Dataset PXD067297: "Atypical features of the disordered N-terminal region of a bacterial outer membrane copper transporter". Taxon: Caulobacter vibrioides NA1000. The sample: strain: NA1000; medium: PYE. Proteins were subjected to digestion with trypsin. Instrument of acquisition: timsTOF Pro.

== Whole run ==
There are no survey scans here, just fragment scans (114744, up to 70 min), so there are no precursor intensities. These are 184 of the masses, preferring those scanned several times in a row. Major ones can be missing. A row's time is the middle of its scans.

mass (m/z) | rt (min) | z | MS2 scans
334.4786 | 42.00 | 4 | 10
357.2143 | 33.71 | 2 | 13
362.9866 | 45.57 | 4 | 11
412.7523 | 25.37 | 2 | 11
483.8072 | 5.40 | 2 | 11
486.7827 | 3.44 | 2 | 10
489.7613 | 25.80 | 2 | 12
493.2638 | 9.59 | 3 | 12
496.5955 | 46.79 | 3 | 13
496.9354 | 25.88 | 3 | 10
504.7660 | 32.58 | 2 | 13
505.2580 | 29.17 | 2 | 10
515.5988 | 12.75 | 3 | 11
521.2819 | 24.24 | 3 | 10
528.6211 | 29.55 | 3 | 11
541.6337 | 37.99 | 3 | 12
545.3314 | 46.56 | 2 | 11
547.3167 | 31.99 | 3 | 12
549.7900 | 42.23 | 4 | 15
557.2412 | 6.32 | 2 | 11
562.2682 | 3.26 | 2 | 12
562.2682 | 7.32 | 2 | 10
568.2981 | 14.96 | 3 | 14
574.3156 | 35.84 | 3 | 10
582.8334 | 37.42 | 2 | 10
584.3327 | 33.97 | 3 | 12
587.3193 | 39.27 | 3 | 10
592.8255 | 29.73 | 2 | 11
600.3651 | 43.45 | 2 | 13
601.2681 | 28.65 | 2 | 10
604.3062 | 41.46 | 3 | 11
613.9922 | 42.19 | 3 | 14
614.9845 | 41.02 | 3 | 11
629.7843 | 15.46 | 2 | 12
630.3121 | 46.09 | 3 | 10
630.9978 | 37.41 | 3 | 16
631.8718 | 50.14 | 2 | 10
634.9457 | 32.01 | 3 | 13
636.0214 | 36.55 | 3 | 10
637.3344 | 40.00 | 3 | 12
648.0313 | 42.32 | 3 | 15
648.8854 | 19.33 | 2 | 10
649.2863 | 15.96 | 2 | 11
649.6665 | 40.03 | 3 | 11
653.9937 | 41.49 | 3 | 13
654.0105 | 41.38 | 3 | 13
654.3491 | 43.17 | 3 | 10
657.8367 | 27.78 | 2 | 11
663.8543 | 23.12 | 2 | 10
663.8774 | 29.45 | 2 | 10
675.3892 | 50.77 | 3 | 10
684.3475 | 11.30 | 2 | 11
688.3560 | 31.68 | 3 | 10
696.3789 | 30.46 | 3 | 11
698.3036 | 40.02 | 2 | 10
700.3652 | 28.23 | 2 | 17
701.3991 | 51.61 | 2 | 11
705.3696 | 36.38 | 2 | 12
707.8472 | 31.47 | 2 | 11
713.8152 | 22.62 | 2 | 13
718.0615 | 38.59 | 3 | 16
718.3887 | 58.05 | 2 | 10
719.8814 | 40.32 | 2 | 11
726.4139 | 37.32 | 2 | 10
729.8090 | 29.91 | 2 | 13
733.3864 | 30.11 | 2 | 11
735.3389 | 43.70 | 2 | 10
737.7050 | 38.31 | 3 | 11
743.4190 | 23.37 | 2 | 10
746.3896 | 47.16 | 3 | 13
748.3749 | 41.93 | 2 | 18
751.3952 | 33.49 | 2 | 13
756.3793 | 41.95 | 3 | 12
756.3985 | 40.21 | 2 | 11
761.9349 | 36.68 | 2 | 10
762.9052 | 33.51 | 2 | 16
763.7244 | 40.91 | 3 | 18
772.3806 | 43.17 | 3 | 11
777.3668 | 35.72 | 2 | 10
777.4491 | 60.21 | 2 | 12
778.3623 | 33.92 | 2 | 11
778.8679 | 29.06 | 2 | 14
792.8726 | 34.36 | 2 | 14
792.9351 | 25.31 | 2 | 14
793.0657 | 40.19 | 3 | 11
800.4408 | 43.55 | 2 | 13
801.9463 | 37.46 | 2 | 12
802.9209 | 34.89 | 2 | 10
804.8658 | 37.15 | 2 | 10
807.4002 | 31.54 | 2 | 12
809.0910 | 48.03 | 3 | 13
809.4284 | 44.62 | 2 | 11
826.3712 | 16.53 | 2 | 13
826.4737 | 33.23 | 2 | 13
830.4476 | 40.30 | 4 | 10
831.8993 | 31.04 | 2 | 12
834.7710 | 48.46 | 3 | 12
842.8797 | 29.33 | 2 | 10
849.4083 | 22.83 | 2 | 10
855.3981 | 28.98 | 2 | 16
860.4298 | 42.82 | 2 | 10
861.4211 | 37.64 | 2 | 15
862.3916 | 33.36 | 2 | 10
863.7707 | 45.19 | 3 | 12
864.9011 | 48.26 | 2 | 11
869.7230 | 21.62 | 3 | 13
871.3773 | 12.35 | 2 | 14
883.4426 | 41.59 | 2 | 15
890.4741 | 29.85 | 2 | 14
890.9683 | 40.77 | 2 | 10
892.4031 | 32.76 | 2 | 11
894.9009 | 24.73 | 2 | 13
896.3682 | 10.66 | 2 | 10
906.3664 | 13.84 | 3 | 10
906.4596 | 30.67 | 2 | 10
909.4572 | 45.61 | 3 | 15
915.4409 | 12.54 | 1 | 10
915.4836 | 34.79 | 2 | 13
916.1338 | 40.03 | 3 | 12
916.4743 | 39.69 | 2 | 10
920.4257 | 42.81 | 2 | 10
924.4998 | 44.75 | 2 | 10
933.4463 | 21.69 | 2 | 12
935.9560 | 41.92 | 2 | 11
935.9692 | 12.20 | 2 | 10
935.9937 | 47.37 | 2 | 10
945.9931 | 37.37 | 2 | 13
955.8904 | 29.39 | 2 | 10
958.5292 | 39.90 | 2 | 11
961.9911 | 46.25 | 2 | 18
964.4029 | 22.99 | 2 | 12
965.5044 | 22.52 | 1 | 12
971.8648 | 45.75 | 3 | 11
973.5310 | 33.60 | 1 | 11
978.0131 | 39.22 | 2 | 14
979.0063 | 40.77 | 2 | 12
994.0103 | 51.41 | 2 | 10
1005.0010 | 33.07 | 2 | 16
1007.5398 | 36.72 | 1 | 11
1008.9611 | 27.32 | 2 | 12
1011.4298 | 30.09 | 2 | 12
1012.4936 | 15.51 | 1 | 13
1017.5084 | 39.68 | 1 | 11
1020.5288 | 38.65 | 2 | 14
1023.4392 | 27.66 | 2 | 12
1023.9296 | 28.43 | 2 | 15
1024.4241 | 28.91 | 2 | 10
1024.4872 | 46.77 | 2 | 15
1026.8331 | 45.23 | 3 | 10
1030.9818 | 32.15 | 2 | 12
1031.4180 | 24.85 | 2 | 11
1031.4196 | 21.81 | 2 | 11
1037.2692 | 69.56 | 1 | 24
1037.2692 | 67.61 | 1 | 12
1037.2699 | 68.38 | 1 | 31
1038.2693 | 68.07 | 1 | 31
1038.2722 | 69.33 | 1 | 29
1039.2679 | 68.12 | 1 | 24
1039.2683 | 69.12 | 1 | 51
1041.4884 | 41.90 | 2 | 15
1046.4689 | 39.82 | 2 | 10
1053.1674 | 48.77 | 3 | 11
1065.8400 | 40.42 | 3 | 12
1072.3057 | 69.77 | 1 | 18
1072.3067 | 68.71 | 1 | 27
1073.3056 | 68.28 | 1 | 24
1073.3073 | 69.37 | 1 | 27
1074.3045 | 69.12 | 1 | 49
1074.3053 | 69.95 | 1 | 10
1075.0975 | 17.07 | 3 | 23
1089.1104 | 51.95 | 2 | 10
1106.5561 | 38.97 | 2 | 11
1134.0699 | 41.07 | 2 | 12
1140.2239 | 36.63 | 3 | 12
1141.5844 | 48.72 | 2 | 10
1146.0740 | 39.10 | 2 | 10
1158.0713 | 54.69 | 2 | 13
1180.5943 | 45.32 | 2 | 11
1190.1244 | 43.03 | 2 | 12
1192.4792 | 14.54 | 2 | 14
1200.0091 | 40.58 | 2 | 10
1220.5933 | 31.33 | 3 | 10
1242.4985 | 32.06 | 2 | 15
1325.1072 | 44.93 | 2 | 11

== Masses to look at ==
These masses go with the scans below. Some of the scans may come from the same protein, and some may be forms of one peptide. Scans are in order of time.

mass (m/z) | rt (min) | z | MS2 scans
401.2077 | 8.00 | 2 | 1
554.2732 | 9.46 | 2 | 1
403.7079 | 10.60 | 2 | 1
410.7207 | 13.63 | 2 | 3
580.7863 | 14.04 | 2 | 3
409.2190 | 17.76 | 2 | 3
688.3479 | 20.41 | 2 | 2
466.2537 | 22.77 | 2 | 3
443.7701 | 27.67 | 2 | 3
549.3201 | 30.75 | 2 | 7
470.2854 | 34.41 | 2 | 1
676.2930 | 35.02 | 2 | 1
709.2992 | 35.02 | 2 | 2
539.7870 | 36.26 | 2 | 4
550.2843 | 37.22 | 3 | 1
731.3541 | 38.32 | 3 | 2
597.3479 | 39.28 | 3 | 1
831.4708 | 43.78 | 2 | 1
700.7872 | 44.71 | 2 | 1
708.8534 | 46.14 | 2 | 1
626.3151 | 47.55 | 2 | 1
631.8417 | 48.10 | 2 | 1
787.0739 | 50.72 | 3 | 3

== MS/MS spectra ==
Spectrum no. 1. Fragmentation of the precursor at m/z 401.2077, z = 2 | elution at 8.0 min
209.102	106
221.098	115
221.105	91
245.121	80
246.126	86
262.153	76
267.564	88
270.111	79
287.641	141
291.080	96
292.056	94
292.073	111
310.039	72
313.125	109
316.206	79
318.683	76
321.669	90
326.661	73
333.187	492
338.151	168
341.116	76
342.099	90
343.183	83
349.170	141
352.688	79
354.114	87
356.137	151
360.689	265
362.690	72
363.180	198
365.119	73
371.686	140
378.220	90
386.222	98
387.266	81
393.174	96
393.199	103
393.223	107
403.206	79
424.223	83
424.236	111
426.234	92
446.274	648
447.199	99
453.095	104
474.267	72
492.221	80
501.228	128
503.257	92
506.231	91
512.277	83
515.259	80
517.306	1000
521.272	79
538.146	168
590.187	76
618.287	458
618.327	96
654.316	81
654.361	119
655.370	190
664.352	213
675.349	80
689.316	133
Rank 1: M(ox)HAIASR (strong)
Source protein: Aspartate-semialdehyde dehydrogenase (asd, A0A0H3C356)
Labelled peaks:
  221.105 b_2-CH4SO+
  245.121 y_2-NH3+
  262.153 y_2+
  318.683 y_6-H2O++
  333.187 y_3+
  356.137 b_3+
  393.223 HAIA internal
  446.274 y_4+
  517.306 y_5+
  654.361 y_6+

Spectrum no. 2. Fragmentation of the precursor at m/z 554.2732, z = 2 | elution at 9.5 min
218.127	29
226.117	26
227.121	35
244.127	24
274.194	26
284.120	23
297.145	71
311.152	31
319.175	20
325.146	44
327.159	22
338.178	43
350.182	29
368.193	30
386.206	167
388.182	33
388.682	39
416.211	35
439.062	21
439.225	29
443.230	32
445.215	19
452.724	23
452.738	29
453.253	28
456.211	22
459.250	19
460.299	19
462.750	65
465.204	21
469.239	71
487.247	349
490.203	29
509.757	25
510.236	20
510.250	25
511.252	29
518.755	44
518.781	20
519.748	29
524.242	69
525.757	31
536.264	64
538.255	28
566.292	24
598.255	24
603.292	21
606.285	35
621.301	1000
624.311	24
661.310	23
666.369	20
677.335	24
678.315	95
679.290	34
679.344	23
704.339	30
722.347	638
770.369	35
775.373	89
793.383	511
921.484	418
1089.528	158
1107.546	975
Rank 1: ADKATPGEYR (very strong)
Source protein: GTPase Era (era, B8H630)
Labelled peaks:
  244.127 b_5++
  311.152 y_5++
  338.178 y_2+
  368.193 b_4-H2O+
  386.206 b_4+
  388.682 y_7-NH3++
  416.211 DKAT internal
  452.724 y_8-NH3++
  469.239 b_5-H2O+
  487.247 b_5+
  509.757 y_9-H2O++
  510.250 y_9-NH3++
  518.755 y_9++
  524.242 y_4+
  566.292 b_6-H2O+
  603.292 y_5-H2O+
  621.301 y_5+
  624.311 b_7-NH3+
  704.339 y_6-H2O+
  722.347 y_6+
  770.369 b_8+
  775.373 y_7-H2O+
  793.383 y_7+
  921.484 y_8+
  1107.546 precursor+

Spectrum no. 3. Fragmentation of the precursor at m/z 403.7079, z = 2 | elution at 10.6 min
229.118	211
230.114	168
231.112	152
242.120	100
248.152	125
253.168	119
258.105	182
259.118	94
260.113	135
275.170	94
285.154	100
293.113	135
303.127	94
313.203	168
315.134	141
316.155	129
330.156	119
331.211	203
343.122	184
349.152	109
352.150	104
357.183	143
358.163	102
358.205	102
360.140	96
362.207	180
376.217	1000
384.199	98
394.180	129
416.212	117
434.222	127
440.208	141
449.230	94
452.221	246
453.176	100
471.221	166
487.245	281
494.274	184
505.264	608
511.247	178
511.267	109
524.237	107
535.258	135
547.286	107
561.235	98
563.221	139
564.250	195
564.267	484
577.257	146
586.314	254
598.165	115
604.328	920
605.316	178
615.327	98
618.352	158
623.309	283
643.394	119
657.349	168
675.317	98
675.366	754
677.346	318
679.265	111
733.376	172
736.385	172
Rank 1: MAVETQK (very strong)
Source protein: Aspartate-semialdehyde dehydrogenase (asd, A0A0H3C356)
Labelled peaks:
  275.170 y_2+
  358.205 y_3-H2O+
  376.217 y_3+
  487.245 y_4-H2O+
  505.264 y_4+
  586.314 y_5-H2O+
  604.328 y_5+
  657.349 y_6-H2O+
  675.366 y_6+

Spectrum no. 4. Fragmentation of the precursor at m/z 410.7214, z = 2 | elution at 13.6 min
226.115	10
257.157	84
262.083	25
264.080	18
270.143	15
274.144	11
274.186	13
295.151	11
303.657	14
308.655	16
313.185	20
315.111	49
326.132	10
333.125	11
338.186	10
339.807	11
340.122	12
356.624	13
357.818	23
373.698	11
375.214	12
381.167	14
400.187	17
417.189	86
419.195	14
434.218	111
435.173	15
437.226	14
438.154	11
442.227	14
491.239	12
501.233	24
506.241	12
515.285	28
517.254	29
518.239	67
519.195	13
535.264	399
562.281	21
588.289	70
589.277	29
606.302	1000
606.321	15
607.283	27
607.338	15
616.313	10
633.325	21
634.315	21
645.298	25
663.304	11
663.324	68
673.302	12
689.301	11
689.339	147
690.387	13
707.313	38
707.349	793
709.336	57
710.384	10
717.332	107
Rank 1: LTATC(cam)VR (very strong)
Source protein: Aspartate-semialdehyde dehydrogenase (asd, A0A0H3C356)
Labelled peaks:
  257.157 y_2-NH3+
  262.083 TC(cam) internal
  274.186 y_2+
  303.657 y_5++
  315.111 ATC(cam)-H2O internal
  333.125 ATC(cam) internal
  417.189 y_3-NH3+
  434.218 y_3+
  517.254 y_4-H2O+
  518.239 y_4-NH3+
  535.264 y_4+
  588.289 y_5-H2O+
  589.277 y_5-NH3+
  606.302 y_5+
  689.339 y_6-H2O+
  707.349 y_6+

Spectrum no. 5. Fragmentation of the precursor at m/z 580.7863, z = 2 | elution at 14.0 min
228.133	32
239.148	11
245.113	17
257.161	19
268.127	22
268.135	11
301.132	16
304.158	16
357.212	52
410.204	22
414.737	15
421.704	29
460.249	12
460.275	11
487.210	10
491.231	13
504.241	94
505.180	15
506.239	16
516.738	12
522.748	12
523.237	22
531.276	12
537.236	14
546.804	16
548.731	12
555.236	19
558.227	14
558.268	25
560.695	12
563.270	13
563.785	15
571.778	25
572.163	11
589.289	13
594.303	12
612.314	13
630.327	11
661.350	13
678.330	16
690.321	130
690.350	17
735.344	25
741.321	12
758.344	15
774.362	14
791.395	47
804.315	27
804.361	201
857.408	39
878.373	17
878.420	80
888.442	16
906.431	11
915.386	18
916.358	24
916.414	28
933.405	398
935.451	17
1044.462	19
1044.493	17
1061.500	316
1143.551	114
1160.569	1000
Rank 1: VKENWAEER (very strong)
Source protein: GTPase Era (era, B8H630)
Labelled peaks:
  304.158 y_2+
  357.212 b_3+
  487.210 y_4-NH3+
  504.241 y_4+
  558.268 KENW internal
  571.778 precursor-H2O++
  690.321 y_5+
  804.361 y_6+
  857.408 b_7+
  915.386 y_7-H2O+
  933.405 y_7+
  1061.500 y_8+
  1160.569 precursor+

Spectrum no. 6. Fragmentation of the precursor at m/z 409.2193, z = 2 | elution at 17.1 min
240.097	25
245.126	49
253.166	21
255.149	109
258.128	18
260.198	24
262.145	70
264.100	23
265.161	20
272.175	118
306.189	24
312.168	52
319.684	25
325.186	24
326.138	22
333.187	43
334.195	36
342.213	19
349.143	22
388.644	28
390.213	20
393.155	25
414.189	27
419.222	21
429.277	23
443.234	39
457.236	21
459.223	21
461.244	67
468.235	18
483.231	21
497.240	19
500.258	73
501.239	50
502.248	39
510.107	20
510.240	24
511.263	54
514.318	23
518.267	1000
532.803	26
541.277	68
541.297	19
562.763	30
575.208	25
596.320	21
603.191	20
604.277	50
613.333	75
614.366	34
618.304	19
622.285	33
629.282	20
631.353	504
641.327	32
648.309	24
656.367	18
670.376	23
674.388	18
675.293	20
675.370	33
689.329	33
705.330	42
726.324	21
Rank 1: WIGQASR (strong)
Source protein: GTPase Era (era, B8H630)
Labelled peaks:
  245.126 y_2-NH3+
  272.175 a_2+
  333.187 y_3+
  443.234 y_4-H2O+
  461.244 y_4+
  500.258 y_5-H2O+
  501.239 y_5-NH3+
  518.267 y_5+
  613.333 y_6-H2O+
  631.353 y_6+

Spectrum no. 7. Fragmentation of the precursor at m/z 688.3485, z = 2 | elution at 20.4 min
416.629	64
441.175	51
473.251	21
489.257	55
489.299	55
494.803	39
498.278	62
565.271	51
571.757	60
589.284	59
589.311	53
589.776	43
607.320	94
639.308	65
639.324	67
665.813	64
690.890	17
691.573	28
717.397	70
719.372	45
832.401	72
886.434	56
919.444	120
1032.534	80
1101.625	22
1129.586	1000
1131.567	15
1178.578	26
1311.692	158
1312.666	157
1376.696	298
Rank 1: VM(ox)PISDKLEGDR (very strong)
Source protein: Tellurium resistance protein terC (CCNA_03796, A0A0H3CD83)
Labelled peaks:
  589.284 y_5+
  717.397 y_6+
  832.401 y_7+
  919.444 y_8+
  1032.534 y_9+
  1129.586 y_10+

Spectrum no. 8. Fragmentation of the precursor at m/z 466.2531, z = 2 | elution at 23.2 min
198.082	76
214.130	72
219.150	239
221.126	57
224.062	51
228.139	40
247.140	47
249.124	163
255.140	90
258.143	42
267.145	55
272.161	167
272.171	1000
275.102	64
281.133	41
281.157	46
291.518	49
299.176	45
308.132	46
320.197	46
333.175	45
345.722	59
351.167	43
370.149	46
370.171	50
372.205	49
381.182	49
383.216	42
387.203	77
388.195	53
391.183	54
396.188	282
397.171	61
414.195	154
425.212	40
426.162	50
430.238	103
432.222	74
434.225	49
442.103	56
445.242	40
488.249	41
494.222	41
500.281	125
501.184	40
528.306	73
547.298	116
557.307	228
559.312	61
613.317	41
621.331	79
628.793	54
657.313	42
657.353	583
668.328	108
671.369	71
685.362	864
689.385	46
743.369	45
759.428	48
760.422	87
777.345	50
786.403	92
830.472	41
Rank 1: FVQGIDPR (very strong)
Source protein: Tellurium resistance protein terC (CCNA_03796, A0A0H3CD83)
Labelled peaks:
  219.150 a_2+
  247.140 b_2+
  272.171 y_2+
  370.171 y_3-NH3+
  387.203 y_3+
  414.195 QGID internal
  432.222 b_4+
  500.281 y_4+
  557.307 y_5+
  668.328 y_6-NH3+
  685.362 y_6+

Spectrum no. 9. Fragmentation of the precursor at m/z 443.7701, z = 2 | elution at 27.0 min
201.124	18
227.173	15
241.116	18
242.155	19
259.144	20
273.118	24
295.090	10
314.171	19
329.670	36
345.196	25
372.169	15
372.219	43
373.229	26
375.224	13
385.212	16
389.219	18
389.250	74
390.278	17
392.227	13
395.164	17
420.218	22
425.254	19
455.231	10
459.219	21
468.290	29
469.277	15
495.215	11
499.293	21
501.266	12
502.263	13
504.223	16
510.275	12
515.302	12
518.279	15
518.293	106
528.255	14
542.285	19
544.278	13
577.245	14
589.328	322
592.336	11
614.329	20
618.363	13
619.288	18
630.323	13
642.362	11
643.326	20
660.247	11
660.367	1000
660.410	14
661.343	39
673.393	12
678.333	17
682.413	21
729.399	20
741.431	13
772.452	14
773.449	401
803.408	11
Rank 1: LLAAEITR (very strong)
Source protein: GTPase Era (era, B8H630)
Labelled peaks:
  227.173 b_2+
  259.144 y_2-NH3+
  314.171 AEI internal
  372.219 y_3-NH3+
  389.250 y_3+
  501.266 y_4-NH3+
  518.293 y_4+
  589.328 y_5+
  642.362 y_6-H2O+
  660.367 y_6+
  773.449 y_7+

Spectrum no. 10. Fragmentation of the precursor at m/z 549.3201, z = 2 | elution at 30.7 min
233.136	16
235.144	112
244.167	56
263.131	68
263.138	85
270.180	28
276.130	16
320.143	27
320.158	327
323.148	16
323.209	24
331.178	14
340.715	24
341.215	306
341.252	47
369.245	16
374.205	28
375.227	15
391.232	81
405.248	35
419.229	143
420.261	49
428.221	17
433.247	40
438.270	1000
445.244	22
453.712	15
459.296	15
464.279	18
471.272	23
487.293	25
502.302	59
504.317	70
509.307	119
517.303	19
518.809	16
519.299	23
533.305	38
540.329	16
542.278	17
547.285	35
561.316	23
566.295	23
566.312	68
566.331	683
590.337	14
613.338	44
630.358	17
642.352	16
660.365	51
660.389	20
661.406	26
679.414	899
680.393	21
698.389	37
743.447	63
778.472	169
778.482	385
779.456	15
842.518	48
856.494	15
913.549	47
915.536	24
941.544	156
Rank 1: GVYVLGAPPPK (very strong)
Source protein: Aspartate-semialdehyde dehydrogenase (asd, A0A0H3C356)
Labelled peaks:
  235.144 VY-CO internal
  244.167 y_2+
  263.138 VY internal
  270.180 VLG internal
  320.158 b_3+
  323.209 y_3-H2O+
  341.215 y_3+
  391.232 a_4+
  419.229 b_4+
  420.261 y_4-H2O+
  433.247 YVLG internal
  438.270 y_4+
  471.272 y_9++
  509.307 y_5+
  566.331 y_6+
  642.352 b_7-H2O+
  660.365 b_7+
  679.414 y_7+
  778.482 y_8+
  941.544 y_9+

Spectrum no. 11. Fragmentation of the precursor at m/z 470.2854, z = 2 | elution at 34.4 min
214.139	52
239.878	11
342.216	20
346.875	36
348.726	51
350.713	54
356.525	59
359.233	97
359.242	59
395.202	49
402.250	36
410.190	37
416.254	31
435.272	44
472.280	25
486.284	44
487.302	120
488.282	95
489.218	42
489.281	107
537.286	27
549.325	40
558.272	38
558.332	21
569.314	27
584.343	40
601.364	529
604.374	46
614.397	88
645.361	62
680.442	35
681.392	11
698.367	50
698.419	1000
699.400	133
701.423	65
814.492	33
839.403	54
Rank 1: QIPLEALR (very strong)
Source protein: DUF2093 domain-containing protein (CCNA_02330, A0A0H3CA61)
Labelled peaks:
  342.216 y_3-NH3+
  359.242 y_3+
  488.282 y_4+
  584.343 y_5-NH3+
  601.364 y_5+
  681.392 y_6-NH3+
  698.419 y_6+

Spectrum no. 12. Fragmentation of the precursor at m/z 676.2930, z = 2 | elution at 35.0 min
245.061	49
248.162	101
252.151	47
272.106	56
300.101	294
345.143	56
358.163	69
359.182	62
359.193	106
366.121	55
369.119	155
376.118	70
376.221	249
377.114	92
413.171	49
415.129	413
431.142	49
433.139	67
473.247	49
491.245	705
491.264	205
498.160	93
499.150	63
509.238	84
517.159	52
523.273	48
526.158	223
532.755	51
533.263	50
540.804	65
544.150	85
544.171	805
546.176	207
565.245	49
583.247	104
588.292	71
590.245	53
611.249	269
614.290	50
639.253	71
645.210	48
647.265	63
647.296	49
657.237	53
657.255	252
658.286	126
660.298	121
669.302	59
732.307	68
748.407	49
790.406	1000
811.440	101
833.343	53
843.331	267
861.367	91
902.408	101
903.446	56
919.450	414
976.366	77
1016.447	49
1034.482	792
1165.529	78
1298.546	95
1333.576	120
Rank 1: EGMDELWDQTK (very strong)
Source protein: Aspartate-semialdehyde dehydrogenase (asd, A0A0H3C356)
Labelled peaks:
  248.162 y_2+
  300.101 b_3-H2O+
  345.143 DQT internal
  358.163 DEL internal
  359.193 y_3-NH3+
  376.118 MDE internal
  376.221 y_3+
  415.129 b_4-H2O+
  433.139 b_4+
  491.245 y_4+
  509.238 y_8-NH3++
  544.171 b_5-H2O+
  657.255 b_6-H2O+
  660.298 y_5-NH3+
  790.406 y_6+
  843.331 b_7-H2O+
  902.408 y_7-NH3+
  919.450 y_7+
  976.366 b_8+
  1034.482 y_8+
  1165.529 y_9+

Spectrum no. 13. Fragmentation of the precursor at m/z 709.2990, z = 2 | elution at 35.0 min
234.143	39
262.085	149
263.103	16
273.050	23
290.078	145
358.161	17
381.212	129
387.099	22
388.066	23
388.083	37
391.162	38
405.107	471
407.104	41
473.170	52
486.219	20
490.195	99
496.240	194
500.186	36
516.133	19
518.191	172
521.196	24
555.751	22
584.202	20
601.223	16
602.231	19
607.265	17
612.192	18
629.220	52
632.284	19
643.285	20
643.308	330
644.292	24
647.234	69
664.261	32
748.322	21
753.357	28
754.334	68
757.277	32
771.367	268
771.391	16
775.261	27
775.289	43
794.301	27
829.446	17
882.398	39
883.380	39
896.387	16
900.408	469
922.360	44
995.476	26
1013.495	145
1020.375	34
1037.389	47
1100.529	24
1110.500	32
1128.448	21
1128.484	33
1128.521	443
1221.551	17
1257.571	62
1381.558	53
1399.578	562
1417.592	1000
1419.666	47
Rank 1: C(cam)EDLEQFDFSK (very strong)
Source protein: Aspartate-semialdehyde dehydrogenase (asd, A0A0H3C356)
Labelled peaks:
  234.143 y_2+
  262.085 a_2+
  263.103 FD internal
  290.078 b_2+
  358.161 EDL internal
  381.212 y_3+
  387.099 b_3-H2O+
  391.162 QFD internal
  405.107 b_3+
  486.219 DLEQ internal
  490.195 a_4+
  496.240 y_4+
  518.191 b_4+
  629.220 b_5-H2O+
  643.308 y_5+
  647.234 b_5+
  753.357 y_6-H2O+
  754.334 y_6-NH3+
  757.277 b_6-H2O+
  771.367 y_6+
  775.289 b_6+
  882.398 y_7-H2O+
  883.380 y_7-NH3+
  900.408 y_7+
  922.360 b_7+
  995.476 y_8-H2O+
  1013.495 y_8+
  1037.389 b_8+
  1110.500 y_9-H2O+
  1128.521 y_9+
  1257.571 y_10+
  1417.592 precursor+

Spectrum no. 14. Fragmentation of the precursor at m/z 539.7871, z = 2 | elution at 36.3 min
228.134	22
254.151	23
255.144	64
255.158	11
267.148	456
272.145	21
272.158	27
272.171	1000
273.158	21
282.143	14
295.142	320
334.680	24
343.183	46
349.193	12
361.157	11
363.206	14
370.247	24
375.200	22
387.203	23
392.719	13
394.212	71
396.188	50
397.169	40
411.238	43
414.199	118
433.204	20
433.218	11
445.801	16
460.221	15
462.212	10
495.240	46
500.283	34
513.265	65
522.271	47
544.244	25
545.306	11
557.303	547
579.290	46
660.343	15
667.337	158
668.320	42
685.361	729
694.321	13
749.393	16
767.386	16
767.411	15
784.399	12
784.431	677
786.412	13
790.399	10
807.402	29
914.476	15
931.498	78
Compared with scan 8, this peptide measures about 147.07 Da heavier. The peaks in common include that scan's y_2+, y_3+, y_4+, y_5+ and y_6+. Moved by the same mass: scan 8's b_2+ to 394.212 (b_3+ here), b_4+ to 579.290 (b_5+ here).
Rank 1: FFVQGIDPR (very strong)
Source protein: Tellurium resistance protein terC (CCNA_03796, A0A0H3CD83)
Labelled peaks:
  228.134 VQ internal
  255.144 y_2-NH3+
  267.148 a_2+
  272.171 y_2+
  295.142 b_2+
  343.183 y_6++
  375.200 FVQ internal
  387.203 y_3+
  392.719 y_7++
  394.212 b_3+
  414.199 QGID internal
  500.283 y_4+
  522.271 b_4+
  557.303 y_5+
  579.290 b_5+
  685.361 y_6+
  767.411 y_7-NH3+
  784.431 y_7+
  807.402 b_7+
  914.476 y_8-NH3+
  931.498 y_8+

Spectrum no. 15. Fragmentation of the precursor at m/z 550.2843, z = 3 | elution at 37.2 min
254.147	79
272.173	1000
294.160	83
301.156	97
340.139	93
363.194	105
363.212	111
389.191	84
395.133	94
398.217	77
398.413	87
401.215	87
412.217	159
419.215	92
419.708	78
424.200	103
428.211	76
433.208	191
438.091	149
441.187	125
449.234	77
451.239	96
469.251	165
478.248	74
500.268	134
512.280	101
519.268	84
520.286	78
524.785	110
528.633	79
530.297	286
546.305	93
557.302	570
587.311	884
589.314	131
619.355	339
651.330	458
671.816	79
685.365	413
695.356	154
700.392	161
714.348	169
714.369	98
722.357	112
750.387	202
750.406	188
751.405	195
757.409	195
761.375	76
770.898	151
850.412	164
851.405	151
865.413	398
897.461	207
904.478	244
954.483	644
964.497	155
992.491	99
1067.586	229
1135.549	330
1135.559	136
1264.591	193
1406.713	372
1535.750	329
Compared with scan 14, this peptide measures about 570.27 Da heavier. Recurring here: that scan's y_2+, y_5+ and y_6+. Moved by the same mass: scan 14's b_2+ to 865.413 (b_7+ here), b_3+ to 964.497 (b_8+ here).
Rank 1: LEGDRFFVQGIDPR (strong)
Source protein: Tellurium resistance protein terC (CCNA_03796, A0A0H3CD83)
Labelled peaks:
  272.173 y_2+
  433.208 b_7++
  557.302 y_5+
  685.365 y_6+
  695.356 y_12-NH3++
  865.413 b_7+
  964.497 b_8+
  1406.713 y_12+
  1535.750 y_13+

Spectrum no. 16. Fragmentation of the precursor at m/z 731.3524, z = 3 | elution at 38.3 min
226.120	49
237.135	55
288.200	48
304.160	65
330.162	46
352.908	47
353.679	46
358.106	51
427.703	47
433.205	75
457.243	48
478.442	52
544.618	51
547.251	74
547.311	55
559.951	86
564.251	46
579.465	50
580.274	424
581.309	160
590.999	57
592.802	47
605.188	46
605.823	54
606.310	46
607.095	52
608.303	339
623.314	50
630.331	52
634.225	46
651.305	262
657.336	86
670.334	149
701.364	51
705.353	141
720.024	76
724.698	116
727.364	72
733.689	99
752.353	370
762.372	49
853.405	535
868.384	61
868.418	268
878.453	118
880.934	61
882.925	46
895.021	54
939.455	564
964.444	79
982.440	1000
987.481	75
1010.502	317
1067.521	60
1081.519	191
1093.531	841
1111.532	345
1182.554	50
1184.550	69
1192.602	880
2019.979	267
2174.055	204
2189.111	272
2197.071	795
Rank 1: VHEELPYAATVETTAFEER (very strong)
Source protein: GTPase Era (era, B8H630)
Labelled peaks:
  237.135 b_2+
  304.160 y_2+
  433.205 y_3+
  580.274 y_4+
  608.303 b_5+
  651.305 y_5+
  670.334 b_12++
  705.353 b_6+
  752.353 y_6+
  762.372 b_14-H2O++
  853.405 y_7+
  868.418 b_7+
  939.455 b_8+
  964.444 y_8-H2O+
  982.440 y_8+
  1010.502 b_9+
  1081.519 y_9+
  1093.531 b_10-H2O+
  1111.532 b_10+
  1182.554 y_10+
  1192.602 b_11-H2O+

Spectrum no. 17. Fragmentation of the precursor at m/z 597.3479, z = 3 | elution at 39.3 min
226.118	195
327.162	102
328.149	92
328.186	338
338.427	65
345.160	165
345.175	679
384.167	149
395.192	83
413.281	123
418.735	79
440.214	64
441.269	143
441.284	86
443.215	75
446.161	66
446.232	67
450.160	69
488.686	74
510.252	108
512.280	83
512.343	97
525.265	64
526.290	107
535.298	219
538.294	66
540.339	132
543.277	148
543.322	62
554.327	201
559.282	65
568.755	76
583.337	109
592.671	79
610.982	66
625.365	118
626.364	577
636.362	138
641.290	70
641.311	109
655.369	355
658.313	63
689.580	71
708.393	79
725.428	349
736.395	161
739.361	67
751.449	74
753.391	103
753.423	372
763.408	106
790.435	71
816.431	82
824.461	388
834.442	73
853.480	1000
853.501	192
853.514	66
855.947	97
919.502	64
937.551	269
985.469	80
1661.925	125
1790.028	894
Rank 1: KGAALNAVQIAQLLHDK (very strong)
Source protein: Aspartate-semialdehyde dehydrogenase (asd, A0A0H3C356)
Labelled peaks:
  418.735 b_9-NH3++
  441.284 b_5+
  512.280 y_4+
  538.294 b_6-NH3+
  583.337 b_12++
  625.365 y_5+
  626.364 b_7+
  708.393 b_8-NH3+
  725.428 b_8+
  736.395 y_6-NH3+
  753.423 y_6+
  824.461 y_7+
  853.480 b_9+
  937.551 y_8+
  1661.925 y_16+
  1790.028 precursor+

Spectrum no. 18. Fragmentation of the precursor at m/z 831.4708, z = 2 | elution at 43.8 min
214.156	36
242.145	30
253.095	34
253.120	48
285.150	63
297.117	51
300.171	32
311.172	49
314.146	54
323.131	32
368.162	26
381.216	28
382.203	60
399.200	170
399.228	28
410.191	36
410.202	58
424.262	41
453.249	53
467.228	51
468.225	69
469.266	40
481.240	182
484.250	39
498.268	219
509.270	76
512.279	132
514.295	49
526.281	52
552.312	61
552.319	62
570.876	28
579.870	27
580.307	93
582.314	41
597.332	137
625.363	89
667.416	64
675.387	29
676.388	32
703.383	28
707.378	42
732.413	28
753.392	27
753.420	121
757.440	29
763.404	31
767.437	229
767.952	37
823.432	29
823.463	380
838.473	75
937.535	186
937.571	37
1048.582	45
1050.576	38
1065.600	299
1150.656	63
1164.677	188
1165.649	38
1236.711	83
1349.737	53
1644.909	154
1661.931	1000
Against scan 17, the neutral mass is about 128.09 Da lighter. The peaks in common include scan 17's y_4+, y_5+, y_6+ and y_8+. Shifted by that mass: scan 17's b_7+ to 498.268 (b_6+ here), b_8+ to 597.332 (b_7+ here).
Rank 1: GAALNAVQIAQLLHDK (very strong)
Source protein: Aspartate-semialdehyde dehydrogenase (asd, A0A0H3C356)
Labelled peaks:
  399.200 y_3+
  410.202 b_5-NH3+
  469.266 y_8++
  481.240 b_6-NH3+
  498.268 b_6+
  512.279 y_4+
  580.307 b_7-NH3+
  597.332 b_7+
  625.363 y_5+
  675.387 y_12++
  707.378 b_8-H2O+
  753.420 y_6+
  767.437 y_14++
  838.473 b_9+
  937.535 y_8+
  1048.582 y_9-NH3+
  1065.600 y_9+
  1150.656 b_12+
  1164.677 y_10+
  1349.737 y_12+
  1661.931 precursor+

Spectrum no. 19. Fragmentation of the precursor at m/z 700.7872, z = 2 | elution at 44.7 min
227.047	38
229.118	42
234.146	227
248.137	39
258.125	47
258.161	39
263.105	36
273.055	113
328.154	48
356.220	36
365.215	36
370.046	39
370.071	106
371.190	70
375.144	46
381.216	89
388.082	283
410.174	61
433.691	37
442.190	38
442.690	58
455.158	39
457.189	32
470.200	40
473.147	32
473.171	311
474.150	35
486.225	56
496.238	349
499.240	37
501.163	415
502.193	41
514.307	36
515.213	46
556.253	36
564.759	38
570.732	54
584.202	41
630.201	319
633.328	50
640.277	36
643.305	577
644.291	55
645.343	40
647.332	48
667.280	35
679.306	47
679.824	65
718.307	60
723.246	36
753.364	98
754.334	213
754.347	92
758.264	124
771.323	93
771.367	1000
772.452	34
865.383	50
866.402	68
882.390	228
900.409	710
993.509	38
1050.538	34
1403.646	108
Relative to scan 13, the neutral mass is about 17.02 Da lighter. Shared peaks include scan 13's y_2+, y_3+, y_4+, y_5+, y_6+ and y_7+. Shifted by that mass: scan 13's b_2+ to 273.055, b_3+ to 388.082, b_4+ to 501.163, b_5+ to 630.201, b_6+ to 758.264.
Rank 1: C(pyrocam)EDLEQFDFSK (moderate)
Source protein: Aspartate-semialdehyde dehydrogenase (asd, A0A0H3C356), if the peptide is right
Labelled peaks:
  229.118 DL internal
  234.146 y_2+
  273.055 b_2+
  370.071 b_3-H2O+
  371.190 LEQ internal
  381.216 y_3+
  388.082 b_3+
  410.174 FDF internal
  442.190 y_7-NH3++
  473.171 a_4+
  496.238 y_4+
  501.163 b_4+
  556.253 y_9-NH3++
  564.759 y_9++
  630.201 b_5+
  643.305 y_5+
  753.364 y_6-H2O+
  754.347 y_6-NH3+
  758.264 b_6+
  771.367 y_6+
  882.390 y_7-H2O+
  900.409 y_7+

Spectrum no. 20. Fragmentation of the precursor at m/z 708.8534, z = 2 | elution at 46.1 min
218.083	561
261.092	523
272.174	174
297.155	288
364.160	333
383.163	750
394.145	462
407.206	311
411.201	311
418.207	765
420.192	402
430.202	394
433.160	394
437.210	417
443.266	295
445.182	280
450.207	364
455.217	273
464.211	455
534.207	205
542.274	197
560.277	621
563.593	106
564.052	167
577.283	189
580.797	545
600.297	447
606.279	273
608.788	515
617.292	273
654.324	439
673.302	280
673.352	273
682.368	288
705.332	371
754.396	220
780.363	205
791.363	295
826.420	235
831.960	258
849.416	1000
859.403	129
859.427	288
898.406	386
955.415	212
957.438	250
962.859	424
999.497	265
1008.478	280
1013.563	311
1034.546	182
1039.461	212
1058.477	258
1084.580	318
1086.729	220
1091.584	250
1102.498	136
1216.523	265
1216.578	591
Rank 1: TDDLIDALAADAGR (moderate)
Source protein: Anti-sigma-F factor NrsF (nrsF, A0A0H3CC47), if the peptide is right
Labelled peaks:
  418.207 y_4+
  560.277 y_6+
  673.302 b_6+
  859.427 y_9+
  999.497 b_10+

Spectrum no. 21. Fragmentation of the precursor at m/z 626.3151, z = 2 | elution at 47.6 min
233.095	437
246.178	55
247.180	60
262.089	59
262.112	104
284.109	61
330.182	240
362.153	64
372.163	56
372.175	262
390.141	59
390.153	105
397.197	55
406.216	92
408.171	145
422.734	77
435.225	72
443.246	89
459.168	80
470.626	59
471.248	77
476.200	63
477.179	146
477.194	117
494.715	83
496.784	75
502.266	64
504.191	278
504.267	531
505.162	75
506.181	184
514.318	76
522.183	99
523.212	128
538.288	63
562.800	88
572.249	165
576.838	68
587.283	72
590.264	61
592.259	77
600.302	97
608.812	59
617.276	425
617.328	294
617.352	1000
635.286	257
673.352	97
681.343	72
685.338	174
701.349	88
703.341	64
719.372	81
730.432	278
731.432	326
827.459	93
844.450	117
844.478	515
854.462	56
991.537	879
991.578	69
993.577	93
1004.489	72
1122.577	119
Rank 1: EMFNILEEVK (very strong)
Source protein: Aspartate-semialdehyde dehydrogenase (asd, A0A0H3C356)
Labelled peaks:
  233.095 a_2+
  246.178 y_2+
  372.175 LEE internal
  390.153 b_3-H2O+
  471.248 LEEV internal
  504.191 b_4-H2O+
  504.267 y_4+
  617.276 b_5-H2O+
  617.352 y_5+
  635.286 b_5+
  730.432 y_6+
  827.459 y_7-NH3+
  844.478 y_7+
  991.537 y_8+
  1122.577 y_9+

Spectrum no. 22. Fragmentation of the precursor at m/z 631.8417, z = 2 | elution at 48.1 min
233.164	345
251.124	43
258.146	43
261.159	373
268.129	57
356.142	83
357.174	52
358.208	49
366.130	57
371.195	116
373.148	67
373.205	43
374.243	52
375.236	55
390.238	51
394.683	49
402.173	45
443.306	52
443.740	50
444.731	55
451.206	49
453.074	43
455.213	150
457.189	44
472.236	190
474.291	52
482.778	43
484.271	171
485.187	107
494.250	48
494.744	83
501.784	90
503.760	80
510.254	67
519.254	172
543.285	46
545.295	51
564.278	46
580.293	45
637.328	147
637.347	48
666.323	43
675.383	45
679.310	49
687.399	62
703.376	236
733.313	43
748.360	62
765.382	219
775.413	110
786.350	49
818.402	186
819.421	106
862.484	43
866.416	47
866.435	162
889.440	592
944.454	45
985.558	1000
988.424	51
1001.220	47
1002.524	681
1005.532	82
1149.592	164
Rank 1: IFIADALGWEK (very strong)
Source protein: Tellurium resistance protein terC (CCNA_03796, A0A0H3CD83)
Labelled peaks:
  233.164 a_2+
  258.146 y_2-H2O+
  261.159 b_2+
  357.174 DALG internal
  373.148 GWE internal
  374.243 b_3+
  519.254 y_4+
  703.376 y_6+
  818.402 y_7+
  889.440 y_8+
  1002.524 y_9+
  1149.592 y_10+

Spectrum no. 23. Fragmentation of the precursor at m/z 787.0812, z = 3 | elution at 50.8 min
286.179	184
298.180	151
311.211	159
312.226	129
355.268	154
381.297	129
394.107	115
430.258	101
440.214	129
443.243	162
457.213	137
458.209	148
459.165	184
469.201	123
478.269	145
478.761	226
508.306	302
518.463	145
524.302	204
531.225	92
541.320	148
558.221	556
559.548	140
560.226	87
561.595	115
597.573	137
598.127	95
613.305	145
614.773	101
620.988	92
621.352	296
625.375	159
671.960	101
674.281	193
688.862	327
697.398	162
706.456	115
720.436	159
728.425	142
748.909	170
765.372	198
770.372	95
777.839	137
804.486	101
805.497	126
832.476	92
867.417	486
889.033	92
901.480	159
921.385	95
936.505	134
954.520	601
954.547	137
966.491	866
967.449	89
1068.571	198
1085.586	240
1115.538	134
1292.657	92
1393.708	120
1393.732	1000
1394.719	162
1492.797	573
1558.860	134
Rank 1: MDPDVPLVVPEVNPEAVNSLPK (weak); MDPDVPLVVPEVNPEAVNSIPK (weak)
Source protein: Aspartate-semialdehyde dehydrogenase (asd, A0A0H3C356)
Labelled peaks (best match):
  312.226 LVV internal
  440.214 PEVN internal
  558.221 b_5+
  688.862 y_13-NH3++
  728.425 y_7+
  867.417 b_8+
  936.505 y_9-H2O+
  954.520 y_9+
  966.491 b_9+
  1068.571 y_10+
  1393.732 y_13+
  1492.797 y_14+

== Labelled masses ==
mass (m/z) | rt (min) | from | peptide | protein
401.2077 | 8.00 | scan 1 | M(ox)HAIASR | asd
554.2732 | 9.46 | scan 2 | ADKATPGEYR | era
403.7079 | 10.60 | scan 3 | MAVETQK | asd
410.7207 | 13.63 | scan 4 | LTATC(cam)VR | asd
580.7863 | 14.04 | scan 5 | VKENWAEER | era
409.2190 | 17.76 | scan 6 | WIGQASR | era
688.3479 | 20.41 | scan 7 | VM(ox)PISDKLEGDR | Tellurium resistance protein terC (A0A0H3CD83)
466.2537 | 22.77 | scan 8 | FVQGIDPR | Tellurium resistance protein terC (A0A0H3CD83)
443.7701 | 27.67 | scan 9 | LLAAEITR | era
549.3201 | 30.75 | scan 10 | GVYVLGAPPPK | asd
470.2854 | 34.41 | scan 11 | QIPLEALR | DUF2093 domain-containing protein (A0A0H3CA61)
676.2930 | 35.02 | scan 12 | EGMDELWDQTK | asd
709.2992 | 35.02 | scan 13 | C(cam)EDLEQFDFSK | asd
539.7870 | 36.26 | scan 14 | FFVQGIDPR | Tellurium resistance protein terC (A0A0H3CD83)
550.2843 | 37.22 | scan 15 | LEGDRFFVQGIDPR | Tellurium resistance protein terC (A0A0H3CD83)
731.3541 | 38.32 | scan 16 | VHEELPYAATVETTAFEER | era
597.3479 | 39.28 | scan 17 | KGAALNAVQIAQLLHDK | asd
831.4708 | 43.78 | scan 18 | GAALNAVQIAQLLHDK | asd
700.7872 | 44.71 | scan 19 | C(pyrocam)EDLEQFDFSK (uncertain) | asd, if the peptide is right
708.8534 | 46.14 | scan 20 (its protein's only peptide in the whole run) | TDDLIDALAADAGR (uncertain) | nrsF, if the peptide is right (rests on one peptide)
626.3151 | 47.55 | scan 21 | EMFNILEEVK | asd
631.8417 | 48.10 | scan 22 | IFIADALGWEK | Tellurium resistance protein terC (A0A0H3CD83)
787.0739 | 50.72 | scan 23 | MDPDVPLVVPEVNPEAVNSLPK (I or L uncertain) | asd

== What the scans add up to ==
- Scans 1, 3, 4, 10, 12, 13, 17, 18, 21 and 23: 10 peptides of Aspartate-semialdehyde dehydrogenase (asd, A0A0H3C356). These scans cover residues 17-26, 32-38, 54-64, 100-121, 164-185, 214-220, 228-234 and 317-333 of its 342 residues. Scan 19 may belong here too.
- Scans 2, 5, 6, 9 and 16: 5 peptides of GTPase Era (era, B8H630). These scans cover residues 107-116, 207-214, 221-239, 271-277 and 296-304 of its 316 residues.
- Scans 7, 8, 14, 15 and 22: 5 peptides of Tellurium resistance protein terC (CCNA_03796, A0A0H3CD83). These scans cover residues 181-201 and 287-297 of its 336 residues.